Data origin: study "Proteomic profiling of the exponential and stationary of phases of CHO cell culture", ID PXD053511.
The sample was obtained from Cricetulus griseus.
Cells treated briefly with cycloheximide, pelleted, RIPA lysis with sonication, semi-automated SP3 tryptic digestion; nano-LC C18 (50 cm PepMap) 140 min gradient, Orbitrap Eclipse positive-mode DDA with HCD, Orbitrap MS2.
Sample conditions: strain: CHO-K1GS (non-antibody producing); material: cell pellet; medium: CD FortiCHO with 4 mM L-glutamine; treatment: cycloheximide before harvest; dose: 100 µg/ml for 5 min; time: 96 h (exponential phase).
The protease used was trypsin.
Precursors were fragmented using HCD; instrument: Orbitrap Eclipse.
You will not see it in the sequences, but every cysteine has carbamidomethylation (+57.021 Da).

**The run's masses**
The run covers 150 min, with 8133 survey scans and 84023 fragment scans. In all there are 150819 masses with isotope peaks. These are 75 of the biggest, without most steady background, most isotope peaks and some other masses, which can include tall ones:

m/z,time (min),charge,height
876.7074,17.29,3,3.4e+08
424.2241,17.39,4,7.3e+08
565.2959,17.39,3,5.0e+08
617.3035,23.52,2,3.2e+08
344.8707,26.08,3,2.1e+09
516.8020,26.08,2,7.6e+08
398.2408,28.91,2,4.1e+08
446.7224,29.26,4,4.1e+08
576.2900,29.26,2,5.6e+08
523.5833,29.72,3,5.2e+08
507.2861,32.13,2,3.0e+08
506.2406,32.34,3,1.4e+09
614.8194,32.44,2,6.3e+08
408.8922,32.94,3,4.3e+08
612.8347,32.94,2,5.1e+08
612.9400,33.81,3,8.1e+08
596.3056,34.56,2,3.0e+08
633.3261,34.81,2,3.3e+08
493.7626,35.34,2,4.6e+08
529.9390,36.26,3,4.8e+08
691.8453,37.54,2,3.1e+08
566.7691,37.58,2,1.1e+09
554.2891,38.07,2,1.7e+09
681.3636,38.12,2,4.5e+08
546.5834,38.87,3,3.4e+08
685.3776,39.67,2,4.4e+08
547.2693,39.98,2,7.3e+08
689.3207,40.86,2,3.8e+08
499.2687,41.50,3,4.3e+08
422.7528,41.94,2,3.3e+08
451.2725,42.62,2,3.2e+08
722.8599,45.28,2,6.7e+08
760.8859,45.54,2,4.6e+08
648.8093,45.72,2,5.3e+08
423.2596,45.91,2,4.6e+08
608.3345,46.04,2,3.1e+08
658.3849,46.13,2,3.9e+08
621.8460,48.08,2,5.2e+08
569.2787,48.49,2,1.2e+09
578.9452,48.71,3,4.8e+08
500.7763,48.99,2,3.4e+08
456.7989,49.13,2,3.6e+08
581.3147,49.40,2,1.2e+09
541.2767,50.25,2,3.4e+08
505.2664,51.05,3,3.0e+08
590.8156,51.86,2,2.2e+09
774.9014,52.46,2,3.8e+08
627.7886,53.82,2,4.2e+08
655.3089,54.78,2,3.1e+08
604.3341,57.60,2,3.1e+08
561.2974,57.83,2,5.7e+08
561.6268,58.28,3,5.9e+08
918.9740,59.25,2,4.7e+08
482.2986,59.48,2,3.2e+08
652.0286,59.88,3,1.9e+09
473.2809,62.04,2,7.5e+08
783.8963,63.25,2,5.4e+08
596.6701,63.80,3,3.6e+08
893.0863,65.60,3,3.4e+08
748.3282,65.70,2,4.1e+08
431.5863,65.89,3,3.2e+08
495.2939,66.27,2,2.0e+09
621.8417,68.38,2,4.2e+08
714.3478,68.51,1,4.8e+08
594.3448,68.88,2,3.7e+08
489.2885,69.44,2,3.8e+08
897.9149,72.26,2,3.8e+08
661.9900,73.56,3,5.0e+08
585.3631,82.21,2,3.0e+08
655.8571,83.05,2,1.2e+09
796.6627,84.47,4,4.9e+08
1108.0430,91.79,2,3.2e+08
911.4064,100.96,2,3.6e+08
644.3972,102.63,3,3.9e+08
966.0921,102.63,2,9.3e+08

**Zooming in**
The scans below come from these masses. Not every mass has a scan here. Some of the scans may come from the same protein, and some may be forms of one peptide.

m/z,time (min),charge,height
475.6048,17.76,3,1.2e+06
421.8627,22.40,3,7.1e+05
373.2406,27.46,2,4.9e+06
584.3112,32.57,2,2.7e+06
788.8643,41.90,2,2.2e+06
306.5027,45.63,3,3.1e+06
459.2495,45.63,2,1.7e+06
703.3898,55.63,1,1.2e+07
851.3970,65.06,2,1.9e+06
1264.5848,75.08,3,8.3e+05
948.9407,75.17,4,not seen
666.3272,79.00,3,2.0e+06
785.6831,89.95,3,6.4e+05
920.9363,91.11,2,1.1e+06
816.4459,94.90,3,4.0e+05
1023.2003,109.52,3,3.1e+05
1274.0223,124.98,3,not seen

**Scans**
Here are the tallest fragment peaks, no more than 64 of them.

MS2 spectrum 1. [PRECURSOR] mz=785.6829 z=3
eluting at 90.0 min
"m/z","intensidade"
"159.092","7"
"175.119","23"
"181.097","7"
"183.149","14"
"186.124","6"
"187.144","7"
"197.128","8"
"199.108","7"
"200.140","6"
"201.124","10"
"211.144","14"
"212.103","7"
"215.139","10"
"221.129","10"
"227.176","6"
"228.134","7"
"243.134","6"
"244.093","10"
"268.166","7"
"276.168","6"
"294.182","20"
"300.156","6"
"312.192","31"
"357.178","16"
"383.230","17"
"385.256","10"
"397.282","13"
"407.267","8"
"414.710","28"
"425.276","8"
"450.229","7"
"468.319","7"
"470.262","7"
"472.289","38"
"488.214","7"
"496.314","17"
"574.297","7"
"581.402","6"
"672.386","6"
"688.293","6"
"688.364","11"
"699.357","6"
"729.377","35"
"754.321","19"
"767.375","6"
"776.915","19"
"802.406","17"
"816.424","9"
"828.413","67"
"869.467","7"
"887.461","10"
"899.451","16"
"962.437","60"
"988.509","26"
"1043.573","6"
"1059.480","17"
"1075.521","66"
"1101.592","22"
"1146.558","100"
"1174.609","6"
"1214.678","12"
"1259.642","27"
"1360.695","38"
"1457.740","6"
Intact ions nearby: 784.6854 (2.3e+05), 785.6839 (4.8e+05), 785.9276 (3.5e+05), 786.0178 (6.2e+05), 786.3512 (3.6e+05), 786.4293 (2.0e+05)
Best hit: EAPNFESFTCLCAPGWQGQR - fairly high, 90%
Source protein: Neurogenic locus notch homolog protein 2 (Notch2, A0A8C2M4H1)
What each peak is: 159.092 = imm(W), 175.119 = y1, 414.710 = y7^2, 450.229 = y8^2, 688.293 = b6, 828.413 = y7, 899.451 = y8, 1059.480 = y9

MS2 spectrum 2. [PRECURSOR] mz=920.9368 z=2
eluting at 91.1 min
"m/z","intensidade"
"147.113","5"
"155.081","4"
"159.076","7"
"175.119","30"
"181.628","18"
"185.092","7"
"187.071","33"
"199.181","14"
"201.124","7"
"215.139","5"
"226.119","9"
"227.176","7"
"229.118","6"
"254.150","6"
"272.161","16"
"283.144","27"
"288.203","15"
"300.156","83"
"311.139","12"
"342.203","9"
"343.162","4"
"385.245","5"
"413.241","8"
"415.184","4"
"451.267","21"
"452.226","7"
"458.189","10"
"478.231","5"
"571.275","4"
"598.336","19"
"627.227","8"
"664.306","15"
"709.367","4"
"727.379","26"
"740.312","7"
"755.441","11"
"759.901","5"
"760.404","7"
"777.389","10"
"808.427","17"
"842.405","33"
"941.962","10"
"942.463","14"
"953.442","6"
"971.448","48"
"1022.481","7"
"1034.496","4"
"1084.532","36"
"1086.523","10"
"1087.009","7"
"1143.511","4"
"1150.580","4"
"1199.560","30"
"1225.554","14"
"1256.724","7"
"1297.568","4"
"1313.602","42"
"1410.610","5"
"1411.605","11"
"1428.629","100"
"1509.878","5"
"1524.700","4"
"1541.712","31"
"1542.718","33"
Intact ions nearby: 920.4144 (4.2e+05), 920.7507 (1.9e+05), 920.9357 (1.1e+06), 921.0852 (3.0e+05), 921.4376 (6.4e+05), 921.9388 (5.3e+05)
Best hit: GEIIDNDLEDEFYLR - high, 99%
Source protein: Beta-catenin-like protein 1 (Ctnnbl1, G3GXY1)
What each peak is: 159.076 = a2, 175.119 = y1, 187.071 = b2, 199.181 = II-CO internal, 201.124 = ID-CO internal, 227.176 = II internal, 229.118 = ID internal, 272.161 = a3, 283.144 = FY-CO internal, 288.203 = y2, 300.156 = b3, 311.139 = FY internal, 342.203 = IID internal, 343.162 = IDN internal, 385.245 = a4, 413.241 = b4, 451.267 = y3, 458.189 = IDND internal, 598.336 = y4, 709.367 = y5-H2O, 727.379 = y5, 740.312 = b7-NH3, 842.405 = y6, 953.442 = y7-H2O, 971.448 = y7, 1084.532 = y8, 1199.560 = y9, 1313.602 = y10, 1410.610 = y11-H2O, 1411.605 = y11-NH3, 1428.629 = y11, 1524.700 = y12-NH3, 1541.712 = y12, 1542.718 = y12 13C

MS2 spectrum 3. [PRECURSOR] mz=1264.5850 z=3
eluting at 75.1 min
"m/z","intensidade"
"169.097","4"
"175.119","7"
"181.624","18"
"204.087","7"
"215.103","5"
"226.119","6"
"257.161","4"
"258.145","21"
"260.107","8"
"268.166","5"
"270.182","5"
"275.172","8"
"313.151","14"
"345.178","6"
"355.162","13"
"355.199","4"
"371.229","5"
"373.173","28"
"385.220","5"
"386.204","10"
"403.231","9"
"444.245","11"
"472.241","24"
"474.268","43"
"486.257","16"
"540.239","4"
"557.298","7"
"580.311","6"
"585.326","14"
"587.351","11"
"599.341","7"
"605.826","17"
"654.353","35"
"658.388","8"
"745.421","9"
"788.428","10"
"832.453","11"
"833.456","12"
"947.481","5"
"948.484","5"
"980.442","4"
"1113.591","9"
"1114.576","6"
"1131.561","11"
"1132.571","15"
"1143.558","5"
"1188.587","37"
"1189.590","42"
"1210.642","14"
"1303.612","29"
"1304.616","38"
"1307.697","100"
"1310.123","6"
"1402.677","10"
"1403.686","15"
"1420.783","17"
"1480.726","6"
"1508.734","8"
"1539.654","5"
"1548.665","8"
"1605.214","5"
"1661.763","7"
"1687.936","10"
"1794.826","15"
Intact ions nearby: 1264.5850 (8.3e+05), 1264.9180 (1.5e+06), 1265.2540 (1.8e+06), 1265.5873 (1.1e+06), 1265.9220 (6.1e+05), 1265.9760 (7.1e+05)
Best hit: VDTGVILEEGELKDDGEDSEMQVDGPSDSSAIAQQK - fairly high, 90%
Source protein: Cleavage and polyadenylation specificity factor subunit 2 (Cpsf2, A0A9J7JTB4)
What each peak is: 215.103 = b2, 257.161 = y2-H2O, 258.145 = y2-NH3, 270.182 = GVI internal, 275.172 = y2, 345.178 = a4, 355.162 = b4-H2O, 371.229 = ELK internal, 373.173 = b4, 385.220 = y3-H2O, 386.204 = y3-NH3, 403.231 = y3, 444.245 = a5, 472.241 = b5, 474.268 = y4, 486.257 = ELKD internal, 585.326 = b6, 587.351 = y5, 658.388 = y6, 745.421 = y7, 832.453 = y8, 947.481 = y9, 948.484 = y9 13C, 1131.561 = y11, 1132.571 = y11 13C, 1188.587 = y12, 1189.590 = y12 13C, 1303.612 = y13, 1304.616 = y13 13C, 1402.677 = y14, 1403.686 = y14 13C

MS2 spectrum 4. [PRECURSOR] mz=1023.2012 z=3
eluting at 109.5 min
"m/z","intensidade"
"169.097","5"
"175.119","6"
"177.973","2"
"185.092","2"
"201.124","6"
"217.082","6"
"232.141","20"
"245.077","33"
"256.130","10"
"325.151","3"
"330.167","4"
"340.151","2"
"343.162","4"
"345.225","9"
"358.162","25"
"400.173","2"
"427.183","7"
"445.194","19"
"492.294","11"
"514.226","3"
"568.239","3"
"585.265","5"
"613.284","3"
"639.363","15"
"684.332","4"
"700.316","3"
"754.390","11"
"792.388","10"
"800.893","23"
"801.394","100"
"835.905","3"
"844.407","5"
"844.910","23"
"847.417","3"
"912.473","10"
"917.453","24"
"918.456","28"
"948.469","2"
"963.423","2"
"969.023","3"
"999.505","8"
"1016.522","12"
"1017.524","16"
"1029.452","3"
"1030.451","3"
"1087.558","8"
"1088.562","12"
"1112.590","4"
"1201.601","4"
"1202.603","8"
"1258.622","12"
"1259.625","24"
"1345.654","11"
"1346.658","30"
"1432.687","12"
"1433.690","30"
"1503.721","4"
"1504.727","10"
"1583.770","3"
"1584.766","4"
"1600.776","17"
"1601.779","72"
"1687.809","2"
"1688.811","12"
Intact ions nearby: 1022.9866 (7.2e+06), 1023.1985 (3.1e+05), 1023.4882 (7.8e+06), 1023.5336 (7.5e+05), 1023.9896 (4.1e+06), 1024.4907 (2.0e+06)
Best hit: LLDEYNVTPSPPGTVLTSALSPVLCGPNR - fairly high, 90%
Source protein: Neurogenic locus notch homolog protein 2 (Notch2, A0A8C2M4H1)
What each peak is: 175.119 = y1, 847.417 = b7, 912.473 = y8, 948.469 = b8, 999.505 = y9, 1017.524 = precursor-NH3^3, 1112.590 = y10
Probable co-eluting peptide: DELSPASSGNAVYDFFIGR, 2+, precursor 1022.99. Ions: 232.141 = y2, 245.077 = b2, 345.225 = y3, 358.162 = b3, 445.194 = b4, 492.294 = y4, 613.284 = b6, 639.363 = y5, 700.316 = b7, 754.390 = y6, 917.453 = y7, 1016.522 = y8, 1029.452 = b11, 1087.558 = y9, 1201.601 = y10, 1258.622 = y11, 1345.654 = y12, 1432.687 = y13, 1503.721 = y14, 1600.776 = y15, 1687.809 = y16

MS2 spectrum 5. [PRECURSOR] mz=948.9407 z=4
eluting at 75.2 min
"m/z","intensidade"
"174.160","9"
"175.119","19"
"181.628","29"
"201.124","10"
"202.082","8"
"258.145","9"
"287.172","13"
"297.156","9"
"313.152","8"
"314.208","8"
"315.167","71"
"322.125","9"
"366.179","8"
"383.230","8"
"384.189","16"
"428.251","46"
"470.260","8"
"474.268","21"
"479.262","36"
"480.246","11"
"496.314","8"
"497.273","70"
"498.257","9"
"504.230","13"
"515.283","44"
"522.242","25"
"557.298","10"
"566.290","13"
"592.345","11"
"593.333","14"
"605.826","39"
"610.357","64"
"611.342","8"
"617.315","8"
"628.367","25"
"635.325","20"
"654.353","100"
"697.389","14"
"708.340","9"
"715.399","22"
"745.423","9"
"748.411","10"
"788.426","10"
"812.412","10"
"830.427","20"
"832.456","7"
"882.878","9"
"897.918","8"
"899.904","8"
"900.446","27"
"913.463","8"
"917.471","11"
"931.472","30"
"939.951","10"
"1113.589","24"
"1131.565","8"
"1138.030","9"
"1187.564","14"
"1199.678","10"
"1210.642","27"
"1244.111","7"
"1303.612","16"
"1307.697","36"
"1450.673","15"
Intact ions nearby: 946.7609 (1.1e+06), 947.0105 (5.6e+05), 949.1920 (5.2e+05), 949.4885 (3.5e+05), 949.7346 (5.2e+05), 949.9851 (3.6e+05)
Best hit: VDTGVILEEGELKDDGEDSEMQVDGPSDSSAIAQQK selected as M+1 - low, 60% or something else - low, 40%
Source protein: Cleavage and polyadenylation specificity factor subunit 2 (Cpsf2, A0A9J7JTB4), if the peptide is right
What each peak is: 258.145 = y2-NH3, 474.268 = y4, 566.290 = y11^2, 745.423 = y7, 832.456 = y8, 900.446 = b17^2, 1131.565 = y11, 1303.612 = y13

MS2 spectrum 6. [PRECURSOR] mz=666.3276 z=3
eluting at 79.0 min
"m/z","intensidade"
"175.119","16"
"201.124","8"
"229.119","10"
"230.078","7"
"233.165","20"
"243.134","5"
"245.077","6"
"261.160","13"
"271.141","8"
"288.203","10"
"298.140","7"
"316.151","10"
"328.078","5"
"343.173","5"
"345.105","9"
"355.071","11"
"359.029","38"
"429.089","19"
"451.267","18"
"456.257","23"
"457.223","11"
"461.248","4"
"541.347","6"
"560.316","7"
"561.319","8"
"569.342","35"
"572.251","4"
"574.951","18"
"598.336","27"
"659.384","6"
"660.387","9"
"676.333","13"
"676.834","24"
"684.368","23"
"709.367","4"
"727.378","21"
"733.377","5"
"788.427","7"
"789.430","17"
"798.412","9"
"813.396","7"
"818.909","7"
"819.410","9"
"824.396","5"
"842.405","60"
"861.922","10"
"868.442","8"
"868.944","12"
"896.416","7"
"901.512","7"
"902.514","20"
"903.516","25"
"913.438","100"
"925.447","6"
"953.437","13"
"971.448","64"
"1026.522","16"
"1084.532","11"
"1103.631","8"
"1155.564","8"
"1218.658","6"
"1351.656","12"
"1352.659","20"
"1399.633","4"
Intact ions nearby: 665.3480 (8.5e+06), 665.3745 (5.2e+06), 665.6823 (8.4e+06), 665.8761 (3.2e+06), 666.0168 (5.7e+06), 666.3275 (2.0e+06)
Compared with scan 2, this peptide measures about 156.10 Da heavier. The peaks in common include that scan's y1, y2, y3, y4, y5, y6, y7 and y8. Moved by the same mass: that scan's b2 to 343.173 (b3 here), b3 to 456.257 (b4 here), b4 to 569.342 (b5 here).
Best hit: RGEIIDNDLEDEFYLR - high, 99%
Source protein: Beta-catenin-like protein 1 (Ctnnbl1, G3GXY1)
What each peak is: 175.119 = y1, 230.078 = DN internal, 243.134 = EI internal, 245.077 = ED internal, 288.203 = y2, 343.173 = b3, 345.105 = DND internal, 451.267 = y3, 456.257 = b4, 457.223 = b8^2, 541.347 = a5, 569.342 = b5, 598.336 = y4, 684.368 = b6, 709.367 = y5-H2O, 727.378 = y5, 798.412 = b7, 824.396 = y6-H2O, 842.405 = y6, 896.416 = b8-NH3, 913.438 = b8, 953.437 = y7-H2O, 971.448 = y7, 1026.522 = b9, 1084.532 = y8, 1155.564 = b10, 1399.633 = b12
Probable co-eluting peptide: IDSILEVVQTGR, 2+, precursor 665.37. Ions: 229.119 = b2, 316.151 = b3, 461.248 = y4, 560.316 = y5, 659.384 = y6, 788.427 = y7, 901.512 = y8

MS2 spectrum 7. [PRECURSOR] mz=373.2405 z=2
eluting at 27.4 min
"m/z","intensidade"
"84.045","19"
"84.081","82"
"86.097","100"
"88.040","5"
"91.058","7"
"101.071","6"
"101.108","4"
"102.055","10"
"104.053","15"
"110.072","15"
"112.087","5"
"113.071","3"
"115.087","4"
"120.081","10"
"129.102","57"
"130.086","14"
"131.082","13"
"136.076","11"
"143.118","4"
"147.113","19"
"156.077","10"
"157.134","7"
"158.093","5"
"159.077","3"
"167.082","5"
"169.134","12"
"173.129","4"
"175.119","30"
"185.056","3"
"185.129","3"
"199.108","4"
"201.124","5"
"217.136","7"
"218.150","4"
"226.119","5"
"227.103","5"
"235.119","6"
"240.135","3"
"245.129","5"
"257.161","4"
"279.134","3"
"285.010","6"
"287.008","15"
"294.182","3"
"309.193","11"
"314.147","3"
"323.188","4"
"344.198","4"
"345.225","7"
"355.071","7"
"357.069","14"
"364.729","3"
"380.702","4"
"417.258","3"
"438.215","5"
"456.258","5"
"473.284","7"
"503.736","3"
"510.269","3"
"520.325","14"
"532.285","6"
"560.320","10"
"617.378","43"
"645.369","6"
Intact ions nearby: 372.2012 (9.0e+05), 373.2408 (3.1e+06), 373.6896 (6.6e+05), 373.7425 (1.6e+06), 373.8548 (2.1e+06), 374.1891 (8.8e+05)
Best hit: not identified

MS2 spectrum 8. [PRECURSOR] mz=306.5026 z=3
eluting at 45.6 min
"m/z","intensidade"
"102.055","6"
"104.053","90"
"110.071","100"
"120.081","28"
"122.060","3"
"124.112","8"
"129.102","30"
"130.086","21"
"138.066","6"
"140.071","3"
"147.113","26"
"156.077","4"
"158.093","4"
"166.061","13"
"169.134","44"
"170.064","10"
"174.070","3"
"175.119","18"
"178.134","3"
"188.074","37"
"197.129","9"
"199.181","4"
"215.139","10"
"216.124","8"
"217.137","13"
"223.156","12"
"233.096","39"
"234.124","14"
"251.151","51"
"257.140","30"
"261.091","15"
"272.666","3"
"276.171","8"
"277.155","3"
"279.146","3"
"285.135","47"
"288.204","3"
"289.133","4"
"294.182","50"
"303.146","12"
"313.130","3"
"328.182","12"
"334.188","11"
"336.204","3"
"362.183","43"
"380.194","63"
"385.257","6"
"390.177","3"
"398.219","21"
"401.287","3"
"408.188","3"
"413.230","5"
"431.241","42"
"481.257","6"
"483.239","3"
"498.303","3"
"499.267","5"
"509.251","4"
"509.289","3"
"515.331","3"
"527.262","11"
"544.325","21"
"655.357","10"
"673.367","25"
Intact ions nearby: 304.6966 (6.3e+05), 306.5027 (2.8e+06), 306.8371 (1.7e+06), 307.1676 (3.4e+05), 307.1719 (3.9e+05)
Best hit: LMELHFK - high, 99%
Source protein: Beta-catenin-like protein 1 (Ctnnbl1, G3GXY1)
What each peak is: 102.055 = imm(E), 104.053 = imm(M), 110.071 = imm(H), 120.081 = imm(F), 129.102 = y1-H2O, 130.086 = y1-NH3, 147.113 = y1, 216.124 = y3^2, 217.137 = a2, 223.156 = LH-CO internal, 233.096 = ME-CO internal, 251.151 = LH internal, 257.140 = HF-CO internal, 261.091 = ME internal, 272.666 = y4^2, 276.171 = y2-H2O, 277.155 = y2-NH3, 285.135 = HF internal, 294.182 = y2, 328.182 = y5-H2O^2, 362.183 = ELH-H2O internal, 380.194 = ELH internal, 398.219 = LHF internal, 413.230 = y3-H2O, 431.241 = y3, 527.262 = ELHF internal, 544.325 = y4, 655.357 = y5-H2O, 673.367 = y5

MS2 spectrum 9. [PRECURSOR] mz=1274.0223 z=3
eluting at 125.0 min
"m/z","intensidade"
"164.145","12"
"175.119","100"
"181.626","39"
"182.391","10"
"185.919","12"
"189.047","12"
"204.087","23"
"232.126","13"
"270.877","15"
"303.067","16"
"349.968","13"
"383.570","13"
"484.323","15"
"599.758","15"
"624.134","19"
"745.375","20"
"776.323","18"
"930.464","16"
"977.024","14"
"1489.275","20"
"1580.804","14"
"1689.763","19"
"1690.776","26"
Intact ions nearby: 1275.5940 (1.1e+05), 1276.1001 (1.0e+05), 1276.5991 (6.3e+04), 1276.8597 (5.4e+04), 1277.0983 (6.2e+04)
Best hit: no peptide assigned

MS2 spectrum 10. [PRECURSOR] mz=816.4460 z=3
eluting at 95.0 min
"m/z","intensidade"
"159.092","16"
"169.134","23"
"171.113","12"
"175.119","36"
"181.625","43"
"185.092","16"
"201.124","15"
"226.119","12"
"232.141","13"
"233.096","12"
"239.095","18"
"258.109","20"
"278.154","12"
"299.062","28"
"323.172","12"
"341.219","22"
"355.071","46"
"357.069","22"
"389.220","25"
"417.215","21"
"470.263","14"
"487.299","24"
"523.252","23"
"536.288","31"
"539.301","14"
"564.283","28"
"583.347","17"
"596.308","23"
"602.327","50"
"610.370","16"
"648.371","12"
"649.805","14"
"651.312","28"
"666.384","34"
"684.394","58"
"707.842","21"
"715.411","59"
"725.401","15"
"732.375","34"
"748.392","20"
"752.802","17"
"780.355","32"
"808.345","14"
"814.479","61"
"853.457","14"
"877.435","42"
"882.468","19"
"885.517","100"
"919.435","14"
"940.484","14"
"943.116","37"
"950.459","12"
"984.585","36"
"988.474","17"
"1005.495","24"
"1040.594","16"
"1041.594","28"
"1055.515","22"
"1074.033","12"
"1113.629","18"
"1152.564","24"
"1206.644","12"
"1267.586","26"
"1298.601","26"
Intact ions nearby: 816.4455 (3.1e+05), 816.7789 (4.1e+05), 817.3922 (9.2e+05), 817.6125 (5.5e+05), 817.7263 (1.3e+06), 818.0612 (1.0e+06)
Best hit: TPSLALTPPQAEQEVAVLDVNVR - high, 99%
Source protein: Neurogenic locus notch homolog protein 2 (Notch2, A0A8C2M4H1)
What each peak is: 171.113 = a2, 175.119 = y1, 323.172 = PPQ internal, 470.263 = b5, 487.299 = y4, 523.252 = PPQAE internal, 583.347 = b6, 602.327 = y5, 651.312 = PPQAEQ internal, 666.384 = b7-H2O, 684.394 = b7, 715.411 = y6, 814.479 = y7, 882.468 = y16^2, 885.517 = y8, 984.585 = y9, 1113.629 = y10, 1206.644 = b12
Probable co-eluting peptide: FVHLLDQSDQDFQEELDLMK, 3+, precursor 817.39. Ions: 278.154 = y2, 610.370 = b5, 725.401 = b6, 748.392 = y6, 853.457 = b7, 877.435 = y7, 940.484 = b8, 1005.495 = y8, 1055.515 = b9, 1152.564 = y9, 1267.586 = y10, 1298.601 = b11

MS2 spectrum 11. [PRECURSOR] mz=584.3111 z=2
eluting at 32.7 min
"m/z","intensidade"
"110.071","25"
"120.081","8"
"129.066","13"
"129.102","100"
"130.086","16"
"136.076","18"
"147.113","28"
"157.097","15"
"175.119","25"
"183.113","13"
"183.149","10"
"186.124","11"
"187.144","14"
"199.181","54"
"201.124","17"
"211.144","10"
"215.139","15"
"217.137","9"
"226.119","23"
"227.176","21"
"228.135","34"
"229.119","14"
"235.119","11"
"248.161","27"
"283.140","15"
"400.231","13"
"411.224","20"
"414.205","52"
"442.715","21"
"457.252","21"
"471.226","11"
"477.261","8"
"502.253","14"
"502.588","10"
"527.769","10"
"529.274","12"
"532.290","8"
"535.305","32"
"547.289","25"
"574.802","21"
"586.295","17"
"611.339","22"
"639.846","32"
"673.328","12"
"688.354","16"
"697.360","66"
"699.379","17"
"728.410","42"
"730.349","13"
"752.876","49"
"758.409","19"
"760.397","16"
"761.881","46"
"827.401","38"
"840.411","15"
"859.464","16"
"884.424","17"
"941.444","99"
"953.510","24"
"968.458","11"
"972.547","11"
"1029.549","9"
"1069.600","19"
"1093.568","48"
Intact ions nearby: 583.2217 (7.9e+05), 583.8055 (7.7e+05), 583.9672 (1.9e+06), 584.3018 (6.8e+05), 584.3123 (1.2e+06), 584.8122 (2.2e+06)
Best hit: LLGGPGSEGGAPR - high, 99%
Source protein: Estradiol 17-beta-dehydrogenase 8 (I79_013175, G3HQR9)
What each peak is: 175.119 = y1, 199.181 = a2, 226.119 = GAP internal, 227.176 = b2, 228.135 = LGG internal, 283.140 = GGAP internal, 400.231 = y4, 414.205 = y9^2, 442.715 = y10^2, 457.252 = y5, 471.226 = y11^2, 527.769 = y12^2, 586.295 = y6, 673.328 = y7, 730.349 = y8, 827.401 = y9, 884.424 = y10, 941.444 = y11

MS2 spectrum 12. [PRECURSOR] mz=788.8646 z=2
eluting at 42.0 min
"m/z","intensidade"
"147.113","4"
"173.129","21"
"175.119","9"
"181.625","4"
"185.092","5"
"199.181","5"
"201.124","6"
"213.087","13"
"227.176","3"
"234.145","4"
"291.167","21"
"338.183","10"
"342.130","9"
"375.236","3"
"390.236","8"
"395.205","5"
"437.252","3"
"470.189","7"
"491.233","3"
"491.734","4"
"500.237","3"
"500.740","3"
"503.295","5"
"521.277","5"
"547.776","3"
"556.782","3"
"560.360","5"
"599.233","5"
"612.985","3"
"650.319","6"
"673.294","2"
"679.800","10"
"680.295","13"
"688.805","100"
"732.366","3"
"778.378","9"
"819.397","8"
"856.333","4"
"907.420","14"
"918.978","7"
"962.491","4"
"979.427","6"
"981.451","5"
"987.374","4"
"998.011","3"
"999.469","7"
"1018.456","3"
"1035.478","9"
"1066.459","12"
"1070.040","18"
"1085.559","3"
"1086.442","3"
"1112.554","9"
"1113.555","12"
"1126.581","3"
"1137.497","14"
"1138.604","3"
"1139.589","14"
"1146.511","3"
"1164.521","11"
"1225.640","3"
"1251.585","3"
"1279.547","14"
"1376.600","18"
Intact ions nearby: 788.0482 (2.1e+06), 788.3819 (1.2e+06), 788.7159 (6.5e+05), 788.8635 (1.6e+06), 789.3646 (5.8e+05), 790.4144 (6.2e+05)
Best hit: SLPDEQEQEMVGSK - high, 99%
Source protein: Neurogenic locus notch homolog protein 2 (Notch2, A0A8C2M4H1)
What each peak is: 147.113 = y1, 173.129 = a2, 185.092 = PD-CO internal, 201.124 = b2, 213.087 = PD internal, 234.145 = y2, 291.167 = y3, 342.130 = PDE internal, 390.236 = y4, 470.189 = PDEQ internal, 521.277 = y5, 599.233 = PDEQE internal, 650.319 = y6, 679.800 = y12-H2O^2, 680.295 = y12-NH3^2, 688.805 = y12^2, 778.378 = y7, 907.420 = y8, 1018.456 = y9-NH3, 1035.478 = y9, 1146.511 = y10-H2O, 1164.521 = y10, 1279.547 = y11, 1376.600 = y12
Probable co-eluting peptide: MVRPNQDGTLIASCSNDQTVR, 3+, precursor 788.05. Ions: 175.119 = y1, 375.236 = y3, 503.295 = y4, 732.366 = y6, 819.397 = y7, 979.427 = y8, 999.469 = b9, 1066.459 = y9, 1112.554 = b10, 1137.497 = y10, 1225.640 = b11

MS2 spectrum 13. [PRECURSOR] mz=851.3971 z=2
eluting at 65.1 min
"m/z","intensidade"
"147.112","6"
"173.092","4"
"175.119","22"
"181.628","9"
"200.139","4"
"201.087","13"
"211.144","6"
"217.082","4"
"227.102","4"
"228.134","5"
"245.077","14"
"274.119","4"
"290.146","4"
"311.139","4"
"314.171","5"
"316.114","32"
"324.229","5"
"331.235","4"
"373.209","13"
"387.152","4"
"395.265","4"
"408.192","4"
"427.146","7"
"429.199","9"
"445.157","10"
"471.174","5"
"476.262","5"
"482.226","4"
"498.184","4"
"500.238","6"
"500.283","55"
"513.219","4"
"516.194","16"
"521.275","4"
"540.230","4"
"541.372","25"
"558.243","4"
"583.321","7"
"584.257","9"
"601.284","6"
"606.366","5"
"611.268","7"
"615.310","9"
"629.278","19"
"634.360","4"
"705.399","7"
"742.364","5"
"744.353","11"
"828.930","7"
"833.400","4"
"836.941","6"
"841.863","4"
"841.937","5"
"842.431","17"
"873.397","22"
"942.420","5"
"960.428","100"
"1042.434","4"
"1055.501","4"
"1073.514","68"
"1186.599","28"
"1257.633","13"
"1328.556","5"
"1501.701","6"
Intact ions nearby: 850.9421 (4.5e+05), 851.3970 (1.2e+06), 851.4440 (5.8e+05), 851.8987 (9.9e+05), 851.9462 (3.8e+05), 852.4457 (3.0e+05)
Best hit: AEDEALLSEEDPIDR - high, 99%
Source protein: Neurogenic locus notch homolog protein 2 (Notch2, A0A8C2M4H1)
What each peak is: 173.092 = a2, 175.119 = y1, 201.087 = b2, 211.144 = PI internal, 217.082 = SE internal, 245.077 = ED internal, 290.146 = y2, 314.171 = EAL internal, 316.114 = b3, 427.146 = b4-H2O, 429.199 = DEAL internal, 445.157 = b4, 471.174 = EEDP internal, 498.184 = b5-H2O, 500.283 = y4, 516.194 = b5, 601.284 = a6, 611.268 = b6-H2O, 615.310 = y5, 629.278 = b6, 742.364 = b7, 744.353 = y6, 873.397 = y7, 942.420 = y8-H2O, 960.428 = y8, 1055.501 = y9-H2O, 1073.514 = y9, 1186.599 = y10, 1257.633 = y11, 1501.701 = y13

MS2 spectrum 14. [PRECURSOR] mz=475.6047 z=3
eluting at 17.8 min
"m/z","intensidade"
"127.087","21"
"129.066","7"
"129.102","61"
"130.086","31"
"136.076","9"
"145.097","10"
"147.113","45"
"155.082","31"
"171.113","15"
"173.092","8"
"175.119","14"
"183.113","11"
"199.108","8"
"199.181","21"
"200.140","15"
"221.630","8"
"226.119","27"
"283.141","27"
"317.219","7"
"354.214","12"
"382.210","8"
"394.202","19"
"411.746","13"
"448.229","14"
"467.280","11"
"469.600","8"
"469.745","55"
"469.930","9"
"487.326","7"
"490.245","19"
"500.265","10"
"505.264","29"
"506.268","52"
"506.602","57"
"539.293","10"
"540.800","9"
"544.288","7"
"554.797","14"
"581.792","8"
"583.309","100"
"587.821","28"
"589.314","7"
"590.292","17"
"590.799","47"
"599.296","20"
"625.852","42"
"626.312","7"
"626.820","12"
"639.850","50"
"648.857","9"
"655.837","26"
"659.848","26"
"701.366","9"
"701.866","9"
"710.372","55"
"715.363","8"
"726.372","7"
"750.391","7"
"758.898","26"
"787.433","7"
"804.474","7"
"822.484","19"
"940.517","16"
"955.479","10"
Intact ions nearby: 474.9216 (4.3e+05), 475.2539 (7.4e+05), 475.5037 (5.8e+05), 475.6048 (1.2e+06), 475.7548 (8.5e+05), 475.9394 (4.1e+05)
Best hit: RREPVGQDAVGLK - high, 99%
Source protein: Neurogenic locus notch homolog protein 2 (Notch2, A0A8C2M4H1)
What each peak is: 129.102 = y1-H2O, 130.086 = y1-NH3, 147.113 = y1, 221.630 = b3^2, 317.219 = y3, 382.210 = PVGQ internal, 469.600 = precursor-H2O^3, 469.745 = b8^2, 469.930 = precursor-NH3^3, 487.326 = y5, 505.264 = b9^2, 554.797 = b10^2, 583.309 = b11^2, 625.852 = y12-H2O^2, 639.850 = b12^2, 787.433 = y8
Probable co-eluting peptide: ATAPQTQHVSPMR, 3+, precursor 475.24. Ions: 173.092 = b2, 175.119 = y1, 490.245 = y4, 589.314 = y5, 726.372 = y6, 955.479 = y8

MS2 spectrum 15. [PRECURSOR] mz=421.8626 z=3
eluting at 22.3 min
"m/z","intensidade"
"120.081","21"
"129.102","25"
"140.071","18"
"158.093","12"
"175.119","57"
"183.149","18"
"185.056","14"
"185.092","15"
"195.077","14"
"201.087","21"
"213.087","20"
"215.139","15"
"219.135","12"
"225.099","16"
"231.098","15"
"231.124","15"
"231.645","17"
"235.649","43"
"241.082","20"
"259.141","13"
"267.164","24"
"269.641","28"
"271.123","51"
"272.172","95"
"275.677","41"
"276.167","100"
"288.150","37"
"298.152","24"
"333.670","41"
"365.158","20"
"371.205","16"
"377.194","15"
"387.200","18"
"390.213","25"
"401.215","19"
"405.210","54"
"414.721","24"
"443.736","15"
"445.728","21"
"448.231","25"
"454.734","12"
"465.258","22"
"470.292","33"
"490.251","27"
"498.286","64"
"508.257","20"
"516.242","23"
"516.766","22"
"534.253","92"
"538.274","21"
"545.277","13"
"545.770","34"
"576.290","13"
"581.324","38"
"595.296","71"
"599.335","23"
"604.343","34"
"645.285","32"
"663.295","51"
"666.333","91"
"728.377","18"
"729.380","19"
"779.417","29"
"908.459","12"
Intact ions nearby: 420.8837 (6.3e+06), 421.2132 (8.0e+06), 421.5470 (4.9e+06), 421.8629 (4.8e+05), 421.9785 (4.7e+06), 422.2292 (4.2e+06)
Best hit: DDEEEELKTR - low, 60% or something else - low, 40%
Source protein: Beta-catenin-like protein 1 (Ctnnbl1, G3GXY1), if the peptide is right
What each peak is: 158.093 = y1-NH3, 175.119 = y1, 259.141 = y2-NH3, 276.167 = y2, 443.736 = y7-H2O^2, 508.257 = y8-H2O^2
Probable co-eluting peptide: KHQALQAEIAGHEPR, 4+, precursor 421.98. Ions: 272.172 = y2, 401.215 = y3, 465.258 = b4, 538.274 = y4, 595.296 = y5, 666.333 = y6, 779.417 = y7, 908.459 = y8

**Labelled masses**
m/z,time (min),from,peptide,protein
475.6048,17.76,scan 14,RREPVGQDAVGLK,Notch2
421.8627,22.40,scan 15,DDEEEELKTR (uncertain),"Ctnnbl1, if the peptide is right"
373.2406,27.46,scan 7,no label,-
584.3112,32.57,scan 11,LLGGPGSEGGAPR,Estradiol 17-beta-dehydrogenase 8 (G3HQR9)
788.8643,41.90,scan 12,SLPDEQEQEMVGSK,Notch2
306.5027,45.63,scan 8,LMELHFK,Ctnnbl1
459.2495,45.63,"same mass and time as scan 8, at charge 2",LMELHFK,Ctnnbl1
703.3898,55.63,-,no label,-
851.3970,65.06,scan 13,AEDEALLSEEDPIDR,Notch2
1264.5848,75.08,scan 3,VDTGVILEEGELKDDGEDSEMQVDGPSDSSAIAQQK,Cpsf2
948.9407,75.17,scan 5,VDTGVILEEGELKDDGEDSEMQVDGPSDSSAIAQQK selected as M+1 (uncertain),"Cpsf2, if the peptide is right"
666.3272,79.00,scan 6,RGEIIDNDLEDEFYLR,Ctnnbl1
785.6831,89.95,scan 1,EAPNFESFTCLCAPGWQGQR,Notch2
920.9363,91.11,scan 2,GEIIDNDLEDEFYLR,Ctnnbl1
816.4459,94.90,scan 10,TPSLALTPPQAEQEVAVLDVNVR,Notch2
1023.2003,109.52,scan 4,LLDEYNVTPSPPGTVLTSALSPVLCGPNR,Notch2
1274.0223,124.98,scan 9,no label,-

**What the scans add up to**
- Scans 1, 4, 10, 12, 13 and 14: 6 peptides of Neurogenic locus notch homolog protein 2 (Notch2, A0A8C2M4H1). These scans cover residues 850-869, 1609-1622, 1726-1738, 1771-1785, 1801-1823 and 2060-2088 of its 2470 residues.
- Scans 2, 6 and 8: 3 peptides of Beta-catenin-like protein 1 (Ctnnbl1, G3GXY1). These scans cover residues 441-447 and 469-484 of its 563 residues. Scan 15 may belong here too.